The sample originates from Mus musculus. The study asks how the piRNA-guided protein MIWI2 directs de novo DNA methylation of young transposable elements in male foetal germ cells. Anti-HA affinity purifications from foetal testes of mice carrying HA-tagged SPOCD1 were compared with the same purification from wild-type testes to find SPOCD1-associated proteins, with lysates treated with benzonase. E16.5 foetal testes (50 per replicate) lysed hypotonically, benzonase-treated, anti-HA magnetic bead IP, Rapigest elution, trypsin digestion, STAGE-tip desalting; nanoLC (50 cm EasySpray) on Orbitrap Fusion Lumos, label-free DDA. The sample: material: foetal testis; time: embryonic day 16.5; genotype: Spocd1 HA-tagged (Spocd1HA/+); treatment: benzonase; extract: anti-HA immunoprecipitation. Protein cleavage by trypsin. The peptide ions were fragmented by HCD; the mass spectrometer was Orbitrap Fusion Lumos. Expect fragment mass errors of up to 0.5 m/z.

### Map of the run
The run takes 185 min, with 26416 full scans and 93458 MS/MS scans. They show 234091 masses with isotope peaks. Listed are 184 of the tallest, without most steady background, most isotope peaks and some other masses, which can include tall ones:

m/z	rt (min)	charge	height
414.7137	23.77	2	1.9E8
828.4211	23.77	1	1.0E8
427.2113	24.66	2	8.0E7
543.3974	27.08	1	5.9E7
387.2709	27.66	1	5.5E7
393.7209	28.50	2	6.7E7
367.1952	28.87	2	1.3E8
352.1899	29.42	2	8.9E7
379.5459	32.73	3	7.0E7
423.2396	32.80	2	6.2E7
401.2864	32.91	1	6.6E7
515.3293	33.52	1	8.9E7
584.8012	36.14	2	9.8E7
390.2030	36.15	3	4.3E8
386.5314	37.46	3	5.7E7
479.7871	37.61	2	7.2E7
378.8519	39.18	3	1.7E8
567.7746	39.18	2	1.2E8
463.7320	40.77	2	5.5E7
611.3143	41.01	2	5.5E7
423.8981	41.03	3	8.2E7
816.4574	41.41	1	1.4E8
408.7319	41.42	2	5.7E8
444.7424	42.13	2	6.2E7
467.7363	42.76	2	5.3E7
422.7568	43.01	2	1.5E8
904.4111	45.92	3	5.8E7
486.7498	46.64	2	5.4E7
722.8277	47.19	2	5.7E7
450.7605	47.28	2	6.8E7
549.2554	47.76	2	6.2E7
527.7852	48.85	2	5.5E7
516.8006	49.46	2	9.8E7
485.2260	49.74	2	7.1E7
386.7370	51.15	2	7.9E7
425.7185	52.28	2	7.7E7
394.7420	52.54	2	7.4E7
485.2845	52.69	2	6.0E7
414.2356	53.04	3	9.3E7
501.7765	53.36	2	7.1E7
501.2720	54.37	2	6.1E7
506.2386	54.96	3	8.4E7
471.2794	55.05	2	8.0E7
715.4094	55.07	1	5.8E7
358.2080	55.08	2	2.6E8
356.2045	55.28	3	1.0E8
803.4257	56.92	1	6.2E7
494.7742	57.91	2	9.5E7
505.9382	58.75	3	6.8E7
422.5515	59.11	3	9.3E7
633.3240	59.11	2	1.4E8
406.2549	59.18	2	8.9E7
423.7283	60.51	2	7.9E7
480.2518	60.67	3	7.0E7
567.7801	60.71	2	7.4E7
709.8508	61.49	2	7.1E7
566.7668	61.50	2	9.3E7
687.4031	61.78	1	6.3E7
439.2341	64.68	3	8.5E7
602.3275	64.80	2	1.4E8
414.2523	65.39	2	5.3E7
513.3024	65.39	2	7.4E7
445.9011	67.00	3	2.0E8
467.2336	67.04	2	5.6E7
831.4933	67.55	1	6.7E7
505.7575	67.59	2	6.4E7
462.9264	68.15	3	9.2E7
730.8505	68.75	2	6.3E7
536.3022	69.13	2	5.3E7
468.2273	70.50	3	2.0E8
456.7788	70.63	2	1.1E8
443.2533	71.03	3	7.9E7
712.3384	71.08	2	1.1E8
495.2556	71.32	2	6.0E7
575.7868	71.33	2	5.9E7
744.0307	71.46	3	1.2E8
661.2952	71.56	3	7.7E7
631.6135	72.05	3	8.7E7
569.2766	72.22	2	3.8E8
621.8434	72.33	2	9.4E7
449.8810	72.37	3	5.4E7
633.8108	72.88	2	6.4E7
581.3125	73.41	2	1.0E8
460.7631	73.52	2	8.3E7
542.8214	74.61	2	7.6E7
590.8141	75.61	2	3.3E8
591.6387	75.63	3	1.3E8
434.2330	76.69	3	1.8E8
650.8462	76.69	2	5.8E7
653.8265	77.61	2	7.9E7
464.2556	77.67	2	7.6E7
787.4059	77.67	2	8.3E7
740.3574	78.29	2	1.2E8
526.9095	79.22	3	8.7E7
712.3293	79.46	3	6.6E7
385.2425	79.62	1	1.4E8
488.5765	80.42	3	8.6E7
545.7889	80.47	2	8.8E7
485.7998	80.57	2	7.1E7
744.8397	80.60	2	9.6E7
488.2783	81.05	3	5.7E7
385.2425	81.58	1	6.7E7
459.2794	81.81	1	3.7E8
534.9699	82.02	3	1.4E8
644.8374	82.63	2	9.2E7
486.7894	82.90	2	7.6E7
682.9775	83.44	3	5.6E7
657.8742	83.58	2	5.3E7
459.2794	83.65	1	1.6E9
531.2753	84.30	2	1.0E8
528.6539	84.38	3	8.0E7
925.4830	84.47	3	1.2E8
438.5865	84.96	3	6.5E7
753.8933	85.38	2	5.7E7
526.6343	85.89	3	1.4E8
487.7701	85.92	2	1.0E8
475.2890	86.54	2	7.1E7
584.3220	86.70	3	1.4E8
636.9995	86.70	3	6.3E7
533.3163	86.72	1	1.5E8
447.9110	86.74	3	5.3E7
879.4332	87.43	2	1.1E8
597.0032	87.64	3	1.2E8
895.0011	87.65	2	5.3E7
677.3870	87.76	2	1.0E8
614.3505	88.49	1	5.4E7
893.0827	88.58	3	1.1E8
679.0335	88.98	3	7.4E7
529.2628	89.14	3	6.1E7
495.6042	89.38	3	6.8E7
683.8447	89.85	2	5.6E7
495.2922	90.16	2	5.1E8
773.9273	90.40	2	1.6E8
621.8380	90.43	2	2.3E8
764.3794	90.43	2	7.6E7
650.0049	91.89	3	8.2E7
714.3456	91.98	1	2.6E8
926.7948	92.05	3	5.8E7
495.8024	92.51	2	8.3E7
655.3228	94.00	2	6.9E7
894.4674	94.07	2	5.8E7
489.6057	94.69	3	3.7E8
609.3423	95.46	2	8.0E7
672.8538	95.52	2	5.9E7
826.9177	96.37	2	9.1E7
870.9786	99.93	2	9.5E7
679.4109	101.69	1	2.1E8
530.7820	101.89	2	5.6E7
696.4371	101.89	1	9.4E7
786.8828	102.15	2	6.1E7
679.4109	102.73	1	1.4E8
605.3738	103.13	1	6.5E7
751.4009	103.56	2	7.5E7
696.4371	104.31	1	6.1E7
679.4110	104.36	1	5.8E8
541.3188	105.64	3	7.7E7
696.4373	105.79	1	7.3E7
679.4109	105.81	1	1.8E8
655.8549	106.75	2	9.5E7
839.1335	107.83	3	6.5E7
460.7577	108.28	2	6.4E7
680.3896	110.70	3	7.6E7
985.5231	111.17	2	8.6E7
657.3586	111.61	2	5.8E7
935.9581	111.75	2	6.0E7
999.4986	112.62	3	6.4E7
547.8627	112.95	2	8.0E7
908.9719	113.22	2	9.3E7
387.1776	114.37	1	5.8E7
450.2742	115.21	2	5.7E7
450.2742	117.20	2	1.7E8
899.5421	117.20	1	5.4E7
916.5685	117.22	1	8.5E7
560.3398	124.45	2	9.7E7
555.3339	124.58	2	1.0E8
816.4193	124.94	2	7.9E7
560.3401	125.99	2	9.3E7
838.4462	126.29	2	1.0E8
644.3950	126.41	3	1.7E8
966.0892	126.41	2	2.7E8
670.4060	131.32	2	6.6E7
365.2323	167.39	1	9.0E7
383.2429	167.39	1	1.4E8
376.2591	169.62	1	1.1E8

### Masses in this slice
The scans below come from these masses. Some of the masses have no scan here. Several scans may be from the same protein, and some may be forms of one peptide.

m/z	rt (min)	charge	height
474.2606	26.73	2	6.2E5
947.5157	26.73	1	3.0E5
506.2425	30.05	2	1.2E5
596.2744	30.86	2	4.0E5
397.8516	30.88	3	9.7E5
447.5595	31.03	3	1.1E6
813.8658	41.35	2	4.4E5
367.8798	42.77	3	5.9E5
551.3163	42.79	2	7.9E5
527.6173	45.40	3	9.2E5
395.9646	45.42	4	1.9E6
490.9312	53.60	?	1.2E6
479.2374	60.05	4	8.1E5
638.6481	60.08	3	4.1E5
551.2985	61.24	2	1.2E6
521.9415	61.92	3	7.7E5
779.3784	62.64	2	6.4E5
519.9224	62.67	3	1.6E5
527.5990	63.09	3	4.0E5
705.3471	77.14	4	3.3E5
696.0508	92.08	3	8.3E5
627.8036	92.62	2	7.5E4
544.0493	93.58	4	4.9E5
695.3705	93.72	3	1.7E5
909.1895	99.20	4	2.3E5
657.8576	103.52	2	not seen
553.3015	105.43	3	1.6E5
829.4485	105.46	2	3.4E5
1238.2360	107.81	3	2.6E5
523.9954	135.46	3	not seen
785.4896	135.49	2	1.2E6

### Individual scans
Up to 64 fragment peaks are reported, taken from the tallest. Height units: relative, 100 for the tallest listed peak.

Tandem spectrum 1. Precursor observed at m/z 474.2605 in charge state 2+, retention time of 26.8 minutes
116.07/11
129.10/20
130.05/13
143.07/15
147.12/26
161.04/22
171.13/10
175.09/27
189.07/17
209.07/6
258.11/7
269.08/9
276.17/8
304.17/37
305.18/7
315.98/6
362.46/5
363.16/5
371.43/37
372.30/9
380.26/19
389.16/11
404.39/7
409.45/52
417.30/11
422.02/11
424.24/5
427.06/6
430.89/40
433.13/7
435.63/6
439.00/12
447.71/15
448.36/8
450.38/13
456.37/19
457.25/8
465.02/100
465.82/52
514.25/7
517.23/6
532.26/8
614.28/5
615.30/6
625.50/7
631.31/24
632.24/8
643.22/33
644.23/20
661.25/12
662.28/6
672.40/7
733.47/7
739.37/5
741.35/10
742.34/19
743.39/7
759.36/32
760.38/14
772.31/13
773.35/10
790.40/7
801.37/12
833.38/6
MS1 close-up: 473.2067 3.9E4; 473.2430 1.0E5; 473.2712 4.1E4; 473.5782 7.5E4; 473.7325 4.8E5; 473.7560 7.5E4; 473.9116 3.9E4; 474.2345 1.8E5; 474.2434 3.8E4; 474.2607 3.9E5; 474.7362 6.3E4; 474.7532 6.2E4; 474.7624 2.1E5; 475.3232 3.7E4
Rank 1: STQNKLEK, confident, 99%
Assignments: y1-H2O (129.10), y1 (147.12), a2 (161.04), b2 (189.07), y2-H2O (258.11), y2 (276.17), y6^2 (380.26), y3 (389.16), y7^2 (430.89), p-H2O^2 (465.02), y4 (517.23), y5-NH3 (614.28), y5 (631.31), y5 13C (632.24), b6 (672.40), y6-H2O (741.35), y6-NH3 (742.34), y6-NH3 13C (743.39), y6 (759.36), y6 13C (760.38), b7 (801.37)

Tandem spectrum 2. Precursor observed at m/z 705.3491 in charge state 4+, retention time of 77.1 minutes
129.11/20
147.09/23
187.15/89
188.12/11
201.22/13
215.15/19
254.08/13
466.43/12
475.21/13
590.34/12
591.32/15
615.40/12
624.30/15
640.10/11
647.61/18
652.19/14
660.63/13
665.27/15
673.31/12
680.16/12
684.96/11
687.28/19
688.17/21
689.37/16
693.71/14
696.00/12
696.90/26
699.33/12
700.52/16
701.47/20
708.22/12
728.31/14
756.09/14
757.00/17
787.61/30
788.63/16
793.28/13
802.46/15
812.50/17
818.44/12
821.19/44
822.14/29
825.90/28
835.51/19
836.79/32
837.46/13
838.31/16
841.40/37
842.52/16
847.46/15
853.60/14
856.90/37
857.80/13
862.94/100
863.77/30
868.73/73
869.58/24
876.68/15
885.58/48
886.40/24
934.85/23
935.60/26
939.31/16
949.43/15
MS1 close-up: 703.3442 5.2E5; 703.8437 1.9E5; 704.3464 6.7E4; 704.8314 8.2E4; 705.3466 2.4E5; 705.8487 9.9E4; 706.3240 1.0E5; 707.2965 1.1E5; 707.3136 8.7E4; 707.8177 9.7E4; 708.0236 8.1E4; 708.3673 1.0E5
Rank 1: TIQDHLLQVEESKDQMEKEM(ox)LEK picked at isotope +1, probable, 95%
Assignments: y1-H2O (129.11), y1 (147.09), a2 (187.15), b2 (215.15), b8^2 (475.21), y5 (665.27), b6 (708.22), y6 (793.28), y13^2 (821.19), y21^3 (868.73), y14^2 (885.58), y15^2 (934.85), b8 (949.43)

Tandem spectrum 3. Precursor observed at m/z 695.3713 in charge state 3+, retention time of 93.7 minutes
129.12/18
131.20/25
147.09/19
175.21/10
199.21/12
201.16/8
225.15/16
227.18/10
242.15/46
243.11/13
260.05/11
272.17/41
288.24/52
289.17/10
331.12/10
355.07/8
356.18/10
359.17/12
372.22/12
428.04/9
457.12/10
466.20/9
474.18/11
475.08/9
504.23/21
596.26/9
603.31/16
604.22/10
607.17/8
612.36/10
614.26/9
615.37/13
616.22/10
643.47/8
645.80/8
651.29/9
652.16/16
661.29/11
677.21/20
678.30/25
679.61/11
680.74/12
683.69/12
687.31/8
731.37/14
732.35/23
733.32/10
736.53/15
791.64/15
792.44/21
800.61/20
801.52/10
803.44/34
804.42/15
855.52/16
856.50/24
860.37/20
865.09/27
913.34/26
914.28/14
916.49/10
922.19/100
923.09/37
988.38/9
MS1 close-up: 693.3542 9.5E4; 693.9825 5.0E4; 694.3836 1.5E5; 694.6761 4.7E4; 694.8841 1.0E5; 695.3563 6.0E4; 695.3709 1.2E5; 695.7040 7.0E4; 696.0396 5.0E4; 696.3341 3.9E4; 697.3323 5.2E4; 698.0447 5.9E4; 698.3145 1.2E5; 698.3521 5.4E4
Rank 1: LQNEQLEKLQEQVTDLR, confident, 99%
Assignments: y1 (175.21), b2-NH3 (225.15), b2 (242.15), y2 (288.24), b3 (356.18), y4 (504.23), b5-NH3 (596.26), y5 (603.31), y10-NH3^2 (607.17), y6 (731.37), y12^2 (736.53), y13^2 (800.61), y7 (860.37), y14^2 (865.09), y15^2 (922.19)

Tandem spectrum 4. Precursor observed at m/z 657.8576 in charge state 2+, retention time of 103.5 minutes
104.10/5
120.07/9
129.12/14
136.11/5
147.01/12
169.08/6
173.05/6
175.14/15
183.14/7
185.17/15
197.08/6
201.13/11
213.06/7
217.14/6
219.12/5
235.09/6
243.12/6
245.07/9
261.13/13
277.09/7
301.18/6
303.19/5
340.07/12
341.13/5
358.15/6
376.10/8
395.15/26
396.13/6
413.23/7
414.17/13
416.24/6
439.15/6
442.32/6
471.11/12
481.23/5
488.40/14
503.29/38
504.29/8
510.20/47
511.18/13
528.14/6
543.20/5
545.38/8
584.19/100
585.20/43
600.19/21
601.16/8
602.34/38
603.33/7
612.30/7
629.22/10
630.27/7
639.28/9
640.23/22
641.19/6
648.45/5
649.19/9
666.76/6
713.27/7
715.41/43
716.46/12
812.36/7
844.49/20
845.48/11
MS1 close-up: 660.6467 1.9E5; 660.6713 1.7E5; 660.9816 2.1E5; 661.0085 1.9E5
Rank 1: (pyro)-QLDMELVSIKR, confident, 99%
Assignments: imm(M) (104.10), y1 (175.14), a2 (197.08), y2 (303.19), b3 (340.07), y3 (416.24), b4 (471.11), y8^2 (488.40), y4 (503.29), y4 13C (504.29), b5 (600.19), b5 13C (601.16), y5 (602.34), y5 13C (603.33), b6 (713.27), y6 (715.41), y6 13C (716.46), b7 (812.36), y7 (844.49), y7 13C (845.48)

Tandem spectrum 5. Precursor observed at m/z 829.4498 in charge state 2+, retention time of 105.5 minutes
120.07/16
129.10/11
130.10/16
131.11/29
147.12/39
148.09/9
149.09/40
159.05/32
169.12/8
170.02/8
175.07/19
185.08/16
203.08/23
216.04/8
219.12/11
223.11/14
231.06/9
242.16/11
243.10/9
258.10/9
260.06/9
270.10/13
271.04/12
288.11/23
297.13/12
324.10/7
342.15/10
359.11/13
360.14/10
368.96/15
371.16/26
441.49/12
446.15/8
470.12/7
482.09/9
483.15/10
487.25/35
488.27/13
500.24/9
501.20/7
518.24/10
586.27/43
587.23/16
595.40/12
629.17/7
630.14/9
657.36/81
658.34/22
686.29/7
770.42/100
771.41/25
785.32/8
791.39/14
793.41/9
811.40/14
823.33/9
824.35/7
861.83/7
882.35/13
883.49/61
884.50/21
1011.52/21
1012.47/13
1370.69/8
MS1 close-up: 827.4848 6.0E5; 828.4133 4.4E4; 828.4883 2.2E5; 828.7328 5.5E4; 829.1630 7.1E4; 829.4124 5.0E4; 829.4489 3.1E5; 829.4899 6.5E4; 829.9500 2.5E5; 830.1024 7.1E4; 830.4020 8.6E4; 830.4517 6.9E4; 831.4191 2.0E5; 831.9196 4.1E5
Rank 1: WTTEEQLLAVQAIR, confident, 98%
Assignments: y1 (175.07), a2 (260.06), b2-H2O or y2-H2O (270.10), b2 or y2 (288.11), y3-NH3 (342.15), y3 (359.11), b3-H2O (371.16), y4-NH3 (470.12), y4 (487.25), y4 13C (488.27), b4-H2O (500.24), b4 (518.24), y5 (586.27), y5 13C (587.23), b5-H2O (629.17), y6 (657.36), y6 13C (658.34), y12^2 (686.29), y7 (770.42), y7 13C (771.41), y8 (883.49), y8 13C (884.50), y9 (1011.52), y9 13C (1012.47), y12 (1370.69)

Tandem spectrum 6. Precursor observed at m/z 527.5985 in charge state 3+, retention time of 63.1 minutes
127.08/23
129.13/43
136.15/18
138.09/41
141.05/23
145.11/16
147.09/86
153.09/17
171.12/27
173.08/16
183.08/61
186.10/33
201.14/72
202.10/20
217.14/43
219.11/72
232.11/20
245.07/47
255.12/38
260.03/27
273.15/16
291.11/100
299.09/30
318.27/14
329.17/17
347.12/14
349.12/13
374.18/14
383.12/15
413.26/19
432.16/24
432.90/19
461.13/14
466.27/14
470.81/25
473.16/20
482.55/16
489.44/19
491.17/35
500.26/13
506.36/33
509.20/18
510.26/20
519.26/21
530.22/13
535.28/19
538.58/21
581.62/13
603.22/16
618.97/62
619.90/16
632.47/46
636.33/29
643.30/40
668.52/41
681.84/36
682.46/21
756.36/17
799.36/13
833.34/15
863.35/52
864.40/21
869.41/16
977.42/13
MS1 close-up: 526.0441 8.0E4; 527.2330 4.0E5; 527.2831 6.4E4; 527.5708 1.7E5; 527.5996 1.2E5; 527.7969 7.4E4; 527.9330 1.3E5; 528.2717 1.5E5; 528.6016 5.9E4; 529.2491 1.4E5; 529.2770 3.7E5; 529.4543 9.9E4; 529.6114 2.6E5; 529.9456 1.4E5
Rank 1: AM(ox)VTSLEDSLNKEK, confident, 99%
Assignments: y1-H2O (129.13), y1 (147.09), b2 (219.11), b3 (318.27), b8^2 (432.16), y4-H2O (500.26), b5 (506.36), y9^2 (538.58), y11^2 (632.47), y12^2 (681.84), y7 (833.34), b8 (863.35), b8 13C (864.40)

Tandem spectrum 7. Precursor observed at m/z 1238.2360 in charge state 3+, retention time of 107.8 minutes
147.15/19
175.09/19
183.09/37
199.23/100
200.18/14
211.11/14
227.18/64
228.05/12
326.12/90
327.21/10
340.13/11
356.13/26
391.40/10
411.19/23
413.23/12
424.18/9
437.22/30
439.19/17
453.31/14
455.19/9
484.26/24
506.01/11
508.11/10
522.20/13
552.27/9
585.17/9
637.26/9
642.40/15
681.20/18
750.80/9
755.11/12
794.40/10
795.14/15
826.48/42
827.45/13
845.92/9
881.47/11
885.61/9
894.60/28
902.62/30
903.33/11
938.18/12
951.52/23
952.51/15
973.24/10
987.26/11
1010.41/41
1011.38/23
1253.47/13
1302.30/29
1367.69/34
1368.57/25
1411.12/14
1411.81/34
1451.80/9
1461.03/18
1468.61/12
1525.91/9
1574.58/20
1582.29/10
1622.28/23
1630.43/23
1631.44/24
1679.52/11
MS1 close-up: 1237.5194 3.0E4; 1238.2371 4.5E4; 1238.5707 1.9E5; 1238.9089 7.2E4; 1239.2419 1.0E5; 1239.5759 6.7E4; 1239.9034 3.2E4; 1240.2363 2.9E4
Rank 1: LLEPLDLSGGDEDEGEAAGGPRGDNAS(ph)PSPSGTPLVR, probable, 90%
Assignments: y1 (175.09), a2 (199.23), b2 (227.18), b3 (356.13), b4 (453.31), y4 (484.26), y10^2 (506.01), y6 (642.40), b6 (681.20), b7 (794.40), y8 (826.48), y8 13C (827.45), y16^2 or y17-H3PO4^2 (845.92), b8 (881.47), y17^2 (894.60), y19-H3PO4^2 (902.62), y20-H3PO4^2 (938.18), y19^2 (951.52), y20^2 (987.26), y10 (1010.41), y10 13C (1011.38), y26^2 (1302.30), y29-H3PO4^2 (1367.69), y30-H3PO4^2 (1411.12), y32^2 (1574.58), y34-H3PO4^2 or y33^2 (1630.43), y34^2 (1679.52)

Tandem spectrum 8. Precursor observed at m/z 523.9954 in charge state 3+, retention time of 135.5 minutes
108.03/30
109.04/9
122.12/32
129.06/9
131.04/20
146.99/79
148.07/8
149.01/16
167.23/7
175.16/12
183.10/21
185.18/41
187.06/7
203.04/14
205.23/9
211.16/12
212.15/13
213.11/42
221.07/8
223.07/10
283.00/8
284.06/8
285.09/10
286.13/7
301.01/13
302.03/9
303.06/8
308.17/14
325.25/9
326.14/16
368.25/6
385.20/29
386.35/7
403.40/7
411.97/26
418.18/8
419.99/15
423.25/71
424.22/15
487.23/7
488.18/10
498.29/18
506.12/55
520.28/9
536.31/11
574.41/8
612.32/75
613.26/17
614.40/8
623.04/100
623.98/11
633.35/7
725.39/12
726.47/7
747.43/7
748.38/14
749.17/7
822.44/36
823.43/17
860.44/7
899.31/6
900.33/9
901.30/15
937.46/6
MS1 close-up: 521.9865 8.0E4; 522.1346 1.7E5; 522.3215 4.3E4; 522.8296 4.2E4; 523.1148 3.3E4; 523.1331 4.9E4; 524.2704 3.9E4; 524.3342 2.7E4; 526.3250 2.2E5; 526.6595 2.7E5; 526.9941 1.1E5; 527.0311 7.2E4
Rank 1: LVLPPLDPLNLPLR, confident, 99%
Assignments: y1 (175.16), a2 (185.18), b2 (213.11), b3-H2O (308.17), b3 (326.14), y3-NH3 (368.25), y3 (385.20), y3 13C (386.35), y7^2 (411.97), b4 or b8^2 (423.25), y4 (498.29), b5 (520.28), y10^2 (574.41), y5 (612.32), y5 13C (613.26), y11^2 (623.04), b6 (633.35), y6 (725.39), y6 13C (726.47), b7 (748.38), y7 (822.44), y7 13C (823.43), y8 (937.46)

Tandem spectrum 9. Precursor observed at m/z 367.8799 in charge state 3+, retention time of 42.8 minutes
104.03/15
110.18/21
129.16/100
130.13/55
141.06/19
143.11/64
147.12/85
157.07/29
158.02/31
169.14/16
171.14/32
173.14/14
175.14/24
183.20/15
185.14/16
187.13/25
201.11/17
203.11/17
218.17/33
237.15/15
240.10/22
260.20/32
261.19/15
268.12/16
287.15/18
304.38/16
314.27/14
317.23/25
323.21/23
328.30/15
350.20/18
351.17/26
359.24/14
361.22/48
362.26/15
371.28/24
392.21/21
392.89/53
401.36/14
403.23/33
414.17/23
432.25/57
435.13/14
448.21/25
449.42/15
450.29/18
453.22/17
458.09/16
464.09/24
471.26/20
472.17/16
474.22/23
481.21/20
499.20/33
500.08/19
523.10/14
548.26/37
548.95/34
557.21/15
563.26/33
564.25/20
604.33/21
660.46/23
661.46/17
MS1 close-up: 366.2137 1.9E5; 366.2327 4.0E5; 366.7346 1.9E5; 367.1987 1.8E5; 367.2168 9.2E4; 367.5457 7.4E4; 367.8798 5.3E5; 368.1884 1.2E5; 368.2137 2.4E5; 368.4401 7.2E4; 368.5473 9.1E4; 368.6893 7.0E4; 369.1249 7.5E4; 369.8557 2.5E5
Rank 1: NAQKDIATLK, confident, 99%
Assignments: y1-H2O (129.16), y1 (147.12), a2 (158.02), y2 (260.20), b3 (314.27), y3 (361.22), y3 13C (362.26), b7^2 (371.28), y4 (432.25), b5 (557.21), y6 (660.46)

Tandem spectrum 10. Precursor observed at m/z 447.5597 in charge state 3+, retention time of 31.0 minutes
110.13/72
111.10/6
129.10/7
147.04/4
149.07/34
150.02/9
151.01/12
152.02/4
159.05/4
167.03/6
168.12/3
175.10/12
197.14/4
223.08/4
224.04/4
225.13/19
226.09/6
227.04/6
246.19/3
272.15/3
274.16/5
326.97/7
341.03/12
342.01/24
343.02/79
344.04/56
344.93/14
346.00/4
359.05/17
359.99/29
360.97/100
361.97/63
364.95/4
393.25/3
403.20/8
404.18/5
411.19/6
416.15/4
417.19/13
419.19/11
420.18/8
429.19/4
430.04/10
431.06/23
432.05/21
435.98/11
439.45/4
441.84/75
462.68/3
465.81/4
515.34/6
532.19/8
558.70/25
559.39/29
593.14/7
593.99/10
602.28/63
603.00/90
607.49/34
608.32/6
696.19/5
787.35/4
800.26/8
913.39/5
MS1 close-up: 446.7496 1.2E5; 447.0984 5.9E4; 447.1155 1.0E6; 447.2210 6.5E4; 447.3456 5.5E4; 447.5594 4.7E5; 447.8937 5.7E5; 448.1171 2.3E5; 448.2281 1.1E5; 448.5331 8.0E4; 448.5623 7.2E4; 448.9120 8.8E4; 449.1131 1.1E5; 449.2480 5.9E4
Rank 1: HSSVLERDNQR, confident, 99%
Assignments: imm(H) (110.13), y1 (175.10), b2 (225.13), b4-H2O (393.25), b4 (411.19), y3 (417.19), p-H2O^3 (441.84), b8^2 (462.68), y7^2 (465.81), y4 (532.19), y9^2 (558.70), y10^2 (602.28)

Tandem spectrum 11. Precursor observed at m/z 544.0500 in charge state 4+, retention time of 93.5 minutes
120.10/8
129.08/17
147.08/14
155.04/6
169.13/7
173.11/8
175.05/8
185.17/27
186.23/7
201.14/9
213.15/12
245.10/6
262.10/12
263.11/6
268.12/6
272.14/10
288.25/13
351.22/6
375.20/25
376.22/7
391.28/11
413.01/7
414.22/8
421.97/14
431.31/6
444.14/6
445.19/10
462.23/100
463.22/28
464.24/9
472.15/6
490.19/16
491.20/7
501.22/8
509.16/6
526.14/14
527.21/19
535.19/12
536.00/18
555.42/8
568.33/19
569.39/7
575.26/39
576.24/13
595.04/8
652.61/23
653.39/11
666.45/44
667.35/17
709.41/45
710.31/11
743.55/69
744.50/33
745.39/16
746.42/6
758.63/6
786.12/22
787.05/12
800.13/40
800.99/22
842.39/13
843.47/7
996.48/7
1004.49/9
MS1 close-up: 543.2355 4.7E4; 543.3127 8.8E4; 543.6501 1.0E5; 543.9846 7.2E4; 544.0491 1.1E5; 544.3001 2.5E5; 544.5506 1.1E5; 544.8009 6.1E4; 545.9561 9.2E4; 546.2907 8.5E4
Rank 1: GVDFAPKDHPAPVPGLLSLSR, confident, 99%
Assignments: imm(F) (120.10), a2 (129.08), y1 (175.05), y2-NH3 (245.10), y2 (262.10), b3 (272.14), y5^2 (288.25), y3 (375.20), y3 13C (376.22), y8^2 (421.97), y4-H2O (444.14), y4-NH3 (445.19), y4 (462.23), y4 13C (463.22), b5-H2O (472.15), b5 (490.19), y11^2 (555.42), b11^2 (568.33), y5 (575.26), y5 13C (576.24), b13^2 (666.45), b15^2 (743.55), y7 (745.39), y7 13C (746.42), b16^2 (800.13), y8 or y16^2 (842.39)

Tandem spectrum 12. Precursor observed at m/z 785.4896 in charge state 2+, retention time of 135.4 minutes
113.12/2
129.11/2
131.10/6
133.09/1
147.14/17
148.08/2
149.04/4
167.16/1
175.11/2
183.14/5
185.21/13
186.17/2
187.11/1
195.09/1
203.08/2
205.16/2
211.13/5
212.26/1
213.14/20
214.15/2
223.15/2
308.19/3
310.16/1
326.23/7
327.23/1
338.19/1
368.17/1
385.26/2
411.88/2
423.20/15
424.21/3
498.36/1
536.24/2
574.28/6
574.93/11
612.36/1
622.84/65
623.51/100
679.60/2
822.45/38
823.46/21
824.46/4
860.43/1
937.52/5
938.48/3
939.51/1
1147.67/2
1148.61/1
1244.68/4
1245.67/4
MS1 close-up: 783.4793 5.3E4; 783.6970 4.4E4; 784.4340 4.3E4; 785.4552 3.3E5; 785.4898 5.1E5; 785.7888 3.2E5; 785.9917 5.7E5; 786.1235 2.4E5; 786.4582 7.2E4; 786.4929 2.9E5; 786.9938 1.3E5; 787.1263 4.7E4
The same neutral mass as scan 8, in a different charge state and at about the same time. The peaks in common include scan 8's y3, y4, y5, y7, y7^2, y8, y10^2 and y11^2.
Rank 1: LVLPPLDPLNLPLR, confident, 99%
Assignments: y1 (175.11), a2 (185.21), b2-H2O (195.09), b2 (213.14), b3-H2O (308.19), b3 (326.23), y3 (385.26), y7^2 (411.88), b4 (423.20), b4 13C (424.21), y4 (498.36), y10^2 (574.28), y5 (612.36), y11^2 (622.84), y7 (822.45), y7 13C (823.46), y8 (937.52), y8 13C (938.48), y11 (1244.68)

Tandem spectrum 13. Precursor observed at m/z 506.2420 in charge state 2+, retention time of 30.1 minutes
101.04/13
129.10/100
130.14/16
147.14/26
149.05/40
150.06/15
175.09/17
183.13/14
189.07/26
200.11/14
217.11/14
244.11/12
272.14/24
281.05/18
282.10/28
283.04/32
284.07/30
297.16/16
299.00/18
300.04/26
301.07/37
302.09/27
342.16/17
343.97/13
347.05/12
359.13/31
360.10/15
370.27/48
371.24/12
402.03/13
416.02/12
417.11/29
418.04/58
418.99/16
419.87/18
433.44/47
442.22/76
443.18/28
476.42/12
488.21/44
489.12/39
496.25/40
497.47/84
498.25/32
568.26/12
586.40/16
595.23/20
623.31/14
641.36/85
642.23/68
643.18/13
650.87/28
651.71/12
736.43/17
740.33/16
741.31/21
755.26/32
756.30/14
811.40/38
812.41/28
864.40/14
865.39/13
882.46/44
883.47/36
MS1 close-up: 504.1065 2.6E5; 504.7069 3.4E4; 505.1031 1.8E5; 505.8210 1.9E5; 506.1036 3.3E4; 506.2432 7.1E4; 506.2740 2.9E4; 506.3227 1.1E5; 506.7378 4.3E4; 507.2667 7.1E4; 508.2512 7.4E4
Rank 1: GAQC(cam)VHSPR, confident, 99%
Assignments: a2 (101.04), b2 (129.10), y1 (175.09), y2 (272.14), y3-NH3 (342.16), y3 (359.13), b4 (417.11), y7^2 (442.22), y4 (496.25), p-H2O^2 (497.47), y5 (595.23), b7 (740.33), y6 (755.26), y6 13C (756.30)

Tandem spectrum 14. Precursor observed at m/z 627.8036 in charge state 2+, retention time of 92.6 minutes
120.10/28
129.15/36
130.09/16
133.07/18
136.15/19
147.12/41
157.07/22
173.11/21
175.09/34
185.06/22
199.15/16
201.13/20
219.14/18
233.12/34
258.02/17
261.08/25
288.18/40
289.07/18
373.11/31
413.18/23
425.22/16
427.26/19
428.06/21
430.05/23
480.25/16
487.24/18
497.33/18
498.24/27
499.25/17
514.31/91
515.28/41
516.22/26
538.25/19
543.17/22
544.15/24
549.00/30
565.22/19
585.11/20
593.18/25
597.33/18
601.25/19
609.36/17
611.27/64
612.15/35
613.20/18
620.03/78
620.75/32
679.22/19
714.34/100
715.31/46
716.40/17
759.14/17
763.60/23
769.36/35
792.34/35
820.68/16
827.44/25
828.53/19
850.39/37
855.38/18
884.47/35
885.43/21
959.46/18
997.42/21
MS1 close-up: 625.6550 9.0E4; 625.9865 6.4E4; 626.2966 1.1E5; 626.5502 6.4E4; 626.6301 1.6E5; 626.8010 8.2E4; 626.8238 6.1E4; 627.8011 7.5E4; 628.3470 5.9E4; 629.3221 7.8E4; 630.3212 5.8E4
Rank 1: none found

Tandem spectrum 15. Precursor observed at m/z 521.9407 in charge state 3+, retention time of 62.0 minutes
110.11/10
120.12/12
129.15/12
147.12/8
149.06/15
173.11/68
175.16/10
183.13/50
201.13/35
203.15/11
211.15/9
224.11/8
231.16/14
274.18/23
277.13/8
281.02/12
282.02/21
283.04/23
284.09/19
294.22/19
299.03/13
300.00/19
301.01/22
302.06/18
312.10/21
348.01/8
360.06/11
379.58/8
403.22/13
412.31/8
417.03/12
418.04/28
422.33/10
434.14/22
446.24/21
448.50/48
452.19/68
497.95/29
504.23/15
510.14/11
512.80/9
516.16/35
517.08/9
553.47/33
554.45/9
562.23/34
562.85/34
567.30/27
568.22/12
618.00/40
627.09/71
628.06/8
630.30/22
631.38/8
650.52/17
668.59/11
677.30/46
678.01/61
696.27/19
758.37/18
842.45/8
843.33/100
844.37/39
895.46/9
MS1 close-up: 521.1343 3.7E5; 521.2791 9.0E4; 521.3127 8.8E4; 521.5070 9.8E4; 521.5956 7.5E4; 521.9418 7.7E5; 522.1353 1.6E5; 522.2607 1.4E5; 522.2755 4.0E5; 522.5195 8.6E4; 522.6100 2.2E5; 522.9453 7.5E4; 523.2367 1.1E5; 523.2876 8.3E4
Rank 1: (pyro)-QVTEEVHKNIEVR, confident, 99%
Assignments: imm(H) (110.11), y1 (175.16), a2 (183.13), b2 (211.15), y2 (274.18), b3 (312.10), y6^2 (379.58), y3 (403.22), y7^2 (448.50), y11^3 (452.19), y8^2 (497.95), y9^2 (562.23), y10^2 (627.09), y5 (630.30), y5 13C (631.38), y11^2 (677.30), y6 (758.37), y7 (895.46)

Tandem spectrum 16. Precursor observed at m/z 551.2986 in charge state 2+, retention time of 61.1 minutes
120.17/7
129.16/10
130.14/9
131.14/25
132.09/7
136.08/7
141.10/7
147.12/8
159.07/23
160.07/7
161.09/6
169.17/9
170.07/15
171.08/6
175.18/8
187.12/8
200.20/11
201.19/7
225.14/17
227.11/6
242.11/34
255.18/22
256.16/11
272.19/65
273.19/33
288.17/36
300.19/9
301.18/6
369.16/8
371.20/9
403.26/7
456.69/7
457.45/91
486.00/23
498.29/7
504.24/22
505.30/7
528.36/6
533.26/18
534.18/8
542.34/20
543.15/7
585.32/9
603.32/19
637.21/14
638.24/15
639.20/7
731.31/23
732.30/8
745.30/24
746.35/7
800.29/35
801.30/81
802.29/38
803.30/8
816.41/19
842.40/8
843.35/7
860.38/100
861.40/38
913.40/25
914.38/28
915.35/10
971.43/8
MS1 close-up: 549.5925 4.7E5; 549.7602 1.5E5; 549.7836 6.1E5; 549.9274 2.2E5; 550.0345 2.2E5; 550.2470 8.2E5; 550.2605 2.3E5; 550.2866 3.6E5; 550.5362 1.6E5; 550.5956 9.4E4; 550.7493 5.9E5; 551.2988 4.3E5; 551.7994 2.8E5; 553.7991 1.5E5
Relative to scan 3, the neutral mass is about 982.51 Da lighter. Recurring here: that scan's b2, y1, y2, y4, y5, y6 and y7.
Rank 1: LQEQVTDLR, confident, 99%
Assignments: y1 (175.18), b2-NH3 (225.14), b2 (242.11), y2 (288.17), b3 (371.20), y3 (403.26), y4 (504.24), y4 13C (505.30), p-H2O^2 (542.34), y5-H2O (585.32), y5 (603.32), y6 (731.31), y6 13C (732.30), y7-H2O (842.40), y7 (860.38), y7 13C (861.40), y8-NH3 (971.43)

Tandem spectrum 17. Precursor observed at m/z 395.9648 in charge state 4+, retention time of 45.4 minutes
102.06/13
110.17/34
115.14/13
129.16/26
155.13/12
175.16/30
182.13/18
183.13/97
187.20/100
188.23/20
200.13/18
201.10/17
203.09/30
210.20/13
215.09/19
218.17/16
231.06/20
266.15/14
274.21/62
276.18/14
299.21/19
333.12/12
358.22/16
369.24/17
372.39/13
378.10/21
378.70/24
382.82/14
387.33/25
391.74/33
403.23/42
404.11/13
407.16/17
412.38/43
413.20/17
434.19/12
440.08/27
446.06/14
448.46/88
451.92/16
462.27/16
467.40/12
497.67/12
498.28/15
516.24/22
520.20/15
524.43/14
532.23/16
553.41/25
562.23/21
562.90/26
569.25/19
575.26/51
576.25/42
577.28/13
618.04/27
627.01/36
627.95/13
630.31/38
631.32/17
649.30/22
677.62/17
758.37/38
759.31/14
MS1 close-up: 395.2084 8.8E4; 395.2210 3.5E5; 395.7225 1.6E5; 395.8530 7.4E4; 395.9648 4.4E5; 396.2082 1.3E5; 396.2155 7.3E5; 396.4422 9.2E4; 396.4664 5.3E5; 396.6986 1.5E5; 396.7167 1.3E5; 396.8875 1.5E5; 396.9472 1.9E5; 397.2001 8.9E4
Compared with scan 15, this peptide measures about 17.03 Da heavier. Shared peaks include that scan's y3, y5, y6, y7^2, y8^2, y9^2, y10^2 and y11^2.
Rank 1: QVTEEVHKNIEVR, confident, 99%
Assignments: imm(H) (110.17), y1 (175.16), a2 (200.13), y2 (274.21), p-H2O^4 (391.74), y3 (403.23), y3 13C (404.11), b7^2 (412.38), y7^2 (448.46), y8^2 (497.67), y4 (516.24), y9^2 (562.23), b5-H2O (569.25), y10^2 (627.01), y5 (630.31), y5 13C (631.32), y11^2 (677.62), y6 (758.37), y6 13C (759.31)

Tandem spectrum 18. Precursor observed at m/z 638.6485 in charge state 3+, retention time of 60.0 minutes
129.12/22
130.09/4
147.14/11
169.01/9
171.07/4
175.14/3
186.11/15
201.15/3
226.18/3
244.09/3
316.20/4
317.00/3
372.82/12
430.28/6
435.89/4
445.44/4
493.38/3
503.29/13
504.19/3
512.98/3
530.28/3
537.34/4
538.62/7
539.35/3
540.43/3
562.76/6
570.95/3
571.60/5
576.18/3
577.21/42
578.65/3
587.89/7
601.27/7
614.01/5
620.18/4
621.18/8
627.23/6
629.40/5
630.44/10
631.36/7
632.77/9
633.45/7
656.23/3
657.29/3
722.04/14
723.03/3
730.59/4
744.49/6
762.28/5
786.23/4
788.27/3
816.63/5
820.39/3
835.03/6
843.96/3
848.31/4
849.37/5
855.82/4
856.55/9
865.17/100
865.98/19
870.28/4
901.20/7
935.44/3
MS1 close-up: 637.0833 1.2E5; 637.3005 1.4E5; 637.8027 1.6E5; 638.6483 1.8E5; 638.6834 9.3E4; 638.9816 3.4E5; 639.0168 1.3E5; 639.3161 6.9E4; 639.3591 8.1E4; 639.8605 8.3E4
Rank 1: GQPGDRDDVDDLKSQLR, confident, 99%
Assignments: b2-NH3 (169.01), y1 (175.14), b2 (186.11), y6^2 (372.82), y4 (503.29), y4 13C (504.19), y15^3 (577.21), p-H2O^3 (632.77), y12^2 (730.59), y6 (744.49), y14^2 (816.63), y15^2 (865.17)

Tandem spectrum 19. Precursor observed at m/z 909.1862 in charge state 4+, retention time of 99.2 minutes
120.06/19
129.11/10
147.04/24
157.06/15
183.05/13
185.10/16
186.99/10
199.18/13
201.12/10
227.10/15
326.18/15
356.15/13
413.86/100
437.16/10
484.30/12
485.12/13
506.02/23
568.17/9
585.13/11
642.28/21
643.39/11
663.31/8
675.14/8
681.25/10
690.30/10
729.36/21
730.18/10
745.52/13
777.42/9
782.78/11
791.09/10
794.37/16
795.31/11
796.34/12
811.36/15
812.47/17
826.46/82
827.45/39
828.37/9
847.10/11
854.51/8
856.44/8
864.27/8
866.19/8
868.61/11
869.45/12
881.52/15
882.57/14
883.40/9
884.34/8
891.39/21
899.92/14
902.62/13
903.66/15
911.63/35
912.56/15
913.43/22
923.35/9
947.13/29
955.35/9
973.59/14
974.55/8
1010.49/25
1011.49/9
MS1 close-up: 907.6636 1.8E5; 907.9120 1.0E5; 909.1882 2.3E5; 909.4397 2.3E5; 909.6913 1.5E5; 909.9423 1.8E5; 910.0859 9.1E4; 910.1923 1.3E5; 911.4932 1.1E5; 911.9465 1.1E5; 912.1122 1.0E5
Rank 1: LLEPLDLSGGDEDEGEAAGGPRGDNASPSPSGTPLVR picked at isotope +1, likely, 80% or LLEPLDLSGGDEDEGEAAGGPRGDN(deam)ASPSPSGTPLVR, unlikely, 10%
Deamidation and a 13C precursor both add about 1 Da.
Assignments for the first candidate: y1-H2O (157.06), a2 (199.18), b2 (227.10), b3 (356.15), y8^2 (413.86), y4 (484.30), y6 (642.28), y6 13C (643.39), b6-H2O (663.31), b6 (681.25), y7 (729.36), y7 13C (730.18), b7 (794.37), y8 (826.46), y8 13C (827.45), y17^2 (854.51), b8 (881.52), y19^2 (911.63), y9 (913.43), y20^2 or y30^3 (947.13), y10 (1010.49), y10 13C (1011.49)

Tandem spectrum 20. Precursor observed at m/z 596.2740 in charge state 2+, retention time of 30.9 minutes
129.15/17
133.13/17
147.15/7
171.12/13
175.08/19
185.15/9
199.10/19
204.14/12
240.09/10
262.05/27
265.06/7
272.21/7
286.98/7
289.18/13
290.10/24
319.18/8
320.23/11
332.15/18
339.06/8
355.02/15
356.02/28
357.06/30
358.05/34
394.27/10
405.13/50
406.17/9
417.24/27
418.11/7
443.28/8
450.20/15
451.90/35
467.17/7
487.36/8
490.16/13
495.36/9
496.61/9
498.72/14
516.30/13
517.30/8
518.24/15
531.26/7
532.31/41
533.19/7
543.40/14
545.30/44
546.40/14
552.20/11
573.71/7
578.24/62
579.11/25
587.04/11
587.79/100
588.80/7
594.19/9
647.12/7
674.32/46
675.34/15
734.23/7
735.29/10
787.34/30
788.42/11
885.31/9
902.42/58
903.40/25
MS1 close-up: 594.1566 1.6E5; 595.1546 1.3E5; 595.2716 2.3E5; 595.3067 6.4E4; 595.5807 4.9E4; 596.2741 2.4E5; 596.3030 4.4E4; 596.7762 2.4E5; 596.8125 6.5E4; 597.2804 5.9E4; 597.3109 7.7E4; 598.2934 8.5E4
Rank 1: C(cam)EDLEKQNR, confident, 99%
Assignments: a1 (133.13), y1 (175.08), a2 (262.05), y2 (289.18), b2 (290.10), y6^2 (394.27), b3 (405.13), b3 13C (406.17), y3 (417.24), y3 13C (418.11), y7^2 (451.90), a4 (490.16), y8^2 (516.30), b4 (518.24), y4 (545.30), y4 13C (546.40), b5 (647.12), y5 (674.32), y5 13C (675.34), y6 (787.34), y6 13C (788.42), y7 (902.42)

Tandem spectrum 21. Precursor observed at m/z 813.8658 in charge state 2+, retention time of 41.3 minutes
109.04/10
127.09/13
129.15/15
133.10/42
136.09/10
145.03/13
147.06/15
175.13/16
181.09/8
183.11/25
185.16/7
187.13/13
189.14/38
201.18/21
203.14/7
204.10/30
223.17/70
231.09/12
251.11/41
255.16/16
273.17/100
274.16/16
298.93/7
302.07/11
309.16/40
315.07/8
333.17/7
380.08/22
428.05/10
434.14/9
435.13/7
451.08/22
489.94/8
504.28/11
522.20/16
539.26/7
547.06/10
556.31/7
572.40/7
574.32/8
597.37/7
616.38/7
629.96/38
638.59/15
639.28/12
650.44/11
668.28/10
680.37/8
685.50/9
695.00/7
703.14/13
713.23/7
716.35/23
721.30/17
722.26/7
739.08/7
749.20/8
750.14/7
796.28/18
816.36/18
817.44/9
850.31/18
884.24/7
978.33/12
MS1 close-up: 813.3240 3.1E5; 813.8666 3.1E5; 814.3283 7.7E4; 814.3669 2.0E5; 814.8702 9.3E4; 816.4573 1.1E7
Rank 1: SYEAAKAEQNTTEAN, confident, 99%
Assignments: y1 (133.10), imm(Y) (136.09), y2-NH3 (187.13), y2 (204.10), a2 (223.17), b2 (251.11), y3-H2O (315.07), y3 (333.17), b3 (380.08), y4 (434.14), b4 (451.08), b5-H2O (504.28), b5 (522.20), b11^2 (597.37), b7 (721.30), b7 13C (722.26), b8 (850.31), b9 (978.33)

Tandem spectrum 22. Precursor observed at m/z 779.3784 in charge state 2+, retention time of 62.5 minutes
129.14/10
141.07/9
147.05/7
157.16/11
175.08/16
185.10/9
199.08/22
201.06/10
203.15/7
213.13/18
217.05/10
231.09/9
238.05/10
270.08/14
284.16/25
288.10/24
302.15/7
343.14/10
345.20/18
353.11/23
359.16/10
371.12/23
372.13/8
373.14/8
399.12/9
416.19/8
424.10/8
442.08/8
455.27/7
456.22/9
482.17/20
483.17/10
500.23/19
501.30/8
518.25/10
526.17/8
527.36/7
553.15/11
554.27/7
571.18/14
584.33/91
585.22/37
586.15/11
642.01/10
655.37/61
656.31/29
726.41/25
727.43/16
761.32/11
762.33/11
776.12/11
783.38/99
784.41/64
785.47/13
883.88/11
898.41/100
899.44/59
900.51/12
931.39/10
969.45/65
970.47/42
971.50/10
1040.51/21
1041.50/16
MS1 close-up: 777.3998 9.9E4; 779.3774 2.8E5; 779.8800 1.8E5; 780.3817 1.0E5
Rank 1: ETASEAADGAAPAAGLR, confident, 99%
Assignments: y1-H2O (157.16), y1 (175.08), a2 (203.15), b2-H2O (213.13), b2 (231.09), y2-H2O (270.08), b3-H2O (284.16), y2 (288.10), b3 (302.15), y3 (345.20), b4-H2O (371.12), y4 (416.19), b5-H2O (500.23), b5-H2O 13C (501.30), b5 (518.25), b6-H2O (571.18), y6 (584.33), y6 13C (585.22), y7 (655.37), y7 13C (656.31), y8 (726.41), y9 (783.38), y9 13C (784.41), y10 (898.41), y10 13C (899.44), y11 (969.45), y11 13C (970.47), y12 (1040.51), y12 13C (1041.50)

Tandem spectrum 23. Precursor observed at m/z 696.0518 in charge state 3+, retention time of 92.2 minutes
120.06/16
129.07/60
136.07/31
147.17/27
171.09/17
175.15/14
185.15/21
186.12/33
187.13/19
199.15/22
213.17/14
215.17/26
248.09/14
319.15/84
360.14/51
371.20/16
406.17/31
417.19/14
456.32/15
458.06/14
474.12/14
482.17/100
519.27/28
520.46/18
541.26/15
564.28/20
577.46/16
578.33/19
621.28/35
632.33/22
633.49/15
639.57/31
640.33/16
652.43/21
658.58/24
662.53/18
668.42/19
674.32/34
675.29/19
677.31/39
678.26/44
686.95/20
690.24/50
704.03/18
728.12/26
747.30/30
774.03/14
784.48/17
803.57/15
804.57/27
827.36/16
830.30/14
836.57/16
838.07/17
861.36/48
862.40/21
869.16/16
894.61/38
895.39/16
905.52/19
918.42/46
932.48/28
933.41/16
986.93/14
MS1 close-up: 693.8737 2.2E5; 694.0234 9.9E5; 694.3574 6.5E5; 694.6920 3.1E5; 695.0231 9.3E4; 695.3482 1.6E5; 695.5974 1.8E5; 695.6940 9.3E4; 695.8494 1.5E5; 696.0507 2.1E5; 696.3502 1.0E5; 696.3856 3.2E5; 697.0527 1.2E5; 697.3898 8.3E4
Rank 1: IGKLEKELENANDLLSATK, confident, 99%
Assignments: y1-H2O (129.07), y1 (147.17), b2 (171.09), y2 (248.09), y3 (319.15), y4 (406.17), b8^2 (456.32), y5 (519.27), b5 (541.26), y6 (632.33), y17^3 (639.57), y18^3 (658.58), p-H2O^3 (690.24), b13^2 (728.12), y7 (747.30), b14^2 (784.48), y15^2 (838.07), y8 (861.36), y8 13C (862.40), y16^2 (894.61), y9 (932.48), y9 13C (933.41), y18^2 (986.93)

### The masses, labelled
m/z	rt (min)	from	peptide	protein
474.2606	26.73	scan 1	STQNKLEK	Tpr
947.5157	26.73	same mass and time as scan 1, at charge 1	STQNKLEK	Tpr
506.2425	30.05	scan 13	GAQC(cam)VHSPR	Skic2
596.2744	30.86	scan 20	C(cam)EDLEKQNR	Tpr
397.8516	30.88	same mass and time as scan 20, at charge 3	C(cam)EDLEKQNR	Tpr
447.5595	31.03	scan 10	HSSVLERDNQR	Tpr
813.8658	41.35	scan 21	SYEAAKAEQNTTEAN	Zbtb43
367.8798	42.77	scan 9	NAQKDIATLK	Tpr
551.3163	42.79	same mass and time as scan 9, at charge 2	NAQKDIATLK	Tpr
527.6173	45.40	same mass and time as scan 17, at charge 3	QVTEEVHKNIEVR	Tpr
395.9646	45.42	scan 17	QVTEEVHKNIEVR	Tpr
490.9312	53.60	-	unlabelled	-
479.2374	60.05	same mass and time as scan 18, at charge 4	GQPGDRDDVDDLKSQLR	Tpr
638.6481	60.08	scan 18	GQPGDRDDVDDLKSQLR	Tpr
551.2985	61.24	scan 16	LQEQVTDLR	Tpr
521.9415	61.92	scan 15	(pyro)-QVTEEVHKNIEVR	Tpr
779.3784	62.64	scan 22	ETASEAADGAAPAAGLR	Tpr
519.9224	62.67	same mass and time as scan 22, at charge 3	ETASEAADGAAPAAGLR	Tpr
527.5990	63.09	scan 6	AM(ox)VTSLEDSLNKEK	Tpr
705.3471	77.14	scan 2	TIQDHLLQVEESKDQMEKEM(ox)LEK picked at isotope +1	Tpr
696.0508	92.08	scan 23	IGKLEKELENANDLLSATK	Tpr
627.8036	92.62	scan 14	unlabelled	-
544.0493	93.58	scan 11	GVDFAPKDHPAPVPGLLSLSR	Skic2
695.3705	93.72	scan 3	LQNEQLEKLQEQVTDLR	Tpr
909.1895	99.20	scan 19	LLEPLDLSGGDEDEGEAAGGPRGDNASPSPSGTPLVR picked at isotope +1 (uncertain)	Skic2
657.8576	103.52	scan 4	(pyro)-QLDMELVSIKR	Rcor1
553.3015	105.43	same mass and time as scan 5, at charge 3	WTTEEQLLAVQAIR	Rcor1
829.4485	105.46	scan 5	WTTEEQLLAVQAIR	Rcor1
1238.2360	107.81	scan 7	LLEPLDLSGGDEDEGEAAGGPRGDNAS(ph)PSPSGTPLVR	Skic2
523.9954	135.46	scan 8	LVLPPLDPLNLPLR	Skic2
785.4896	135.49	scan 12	LVLPPLDPLNLPLR	Skic2

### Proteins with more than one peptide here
- Scans 1, 2, 3, 6, 9, 10, 15, 16, 17, 18, 20, 22 and 23: 12 peptides of Nucleoprotein TPR (Tpr, F6ZDS4). These scans cover residues 37-53, 94-101, 397-438, 552-562, 766-782, 970-979, 1000-1016, 1041-1067 and 1223-1231 of its 2431 residues.
- Scans 4 and 5: 2 peptides of REST corepressor 1 (Rcor1, Q8CFE3). These scans cover residues 334-344 and 380-393 of its 480 residues.
- Scans 7, 8, 11, 12, 13 and 19: 4 peptides of Superkiller complex protein 2 (Skic2, Q6NZR5). These scans cover residues 7-20, 193-250 and 1009-1017 of its 1244 residues.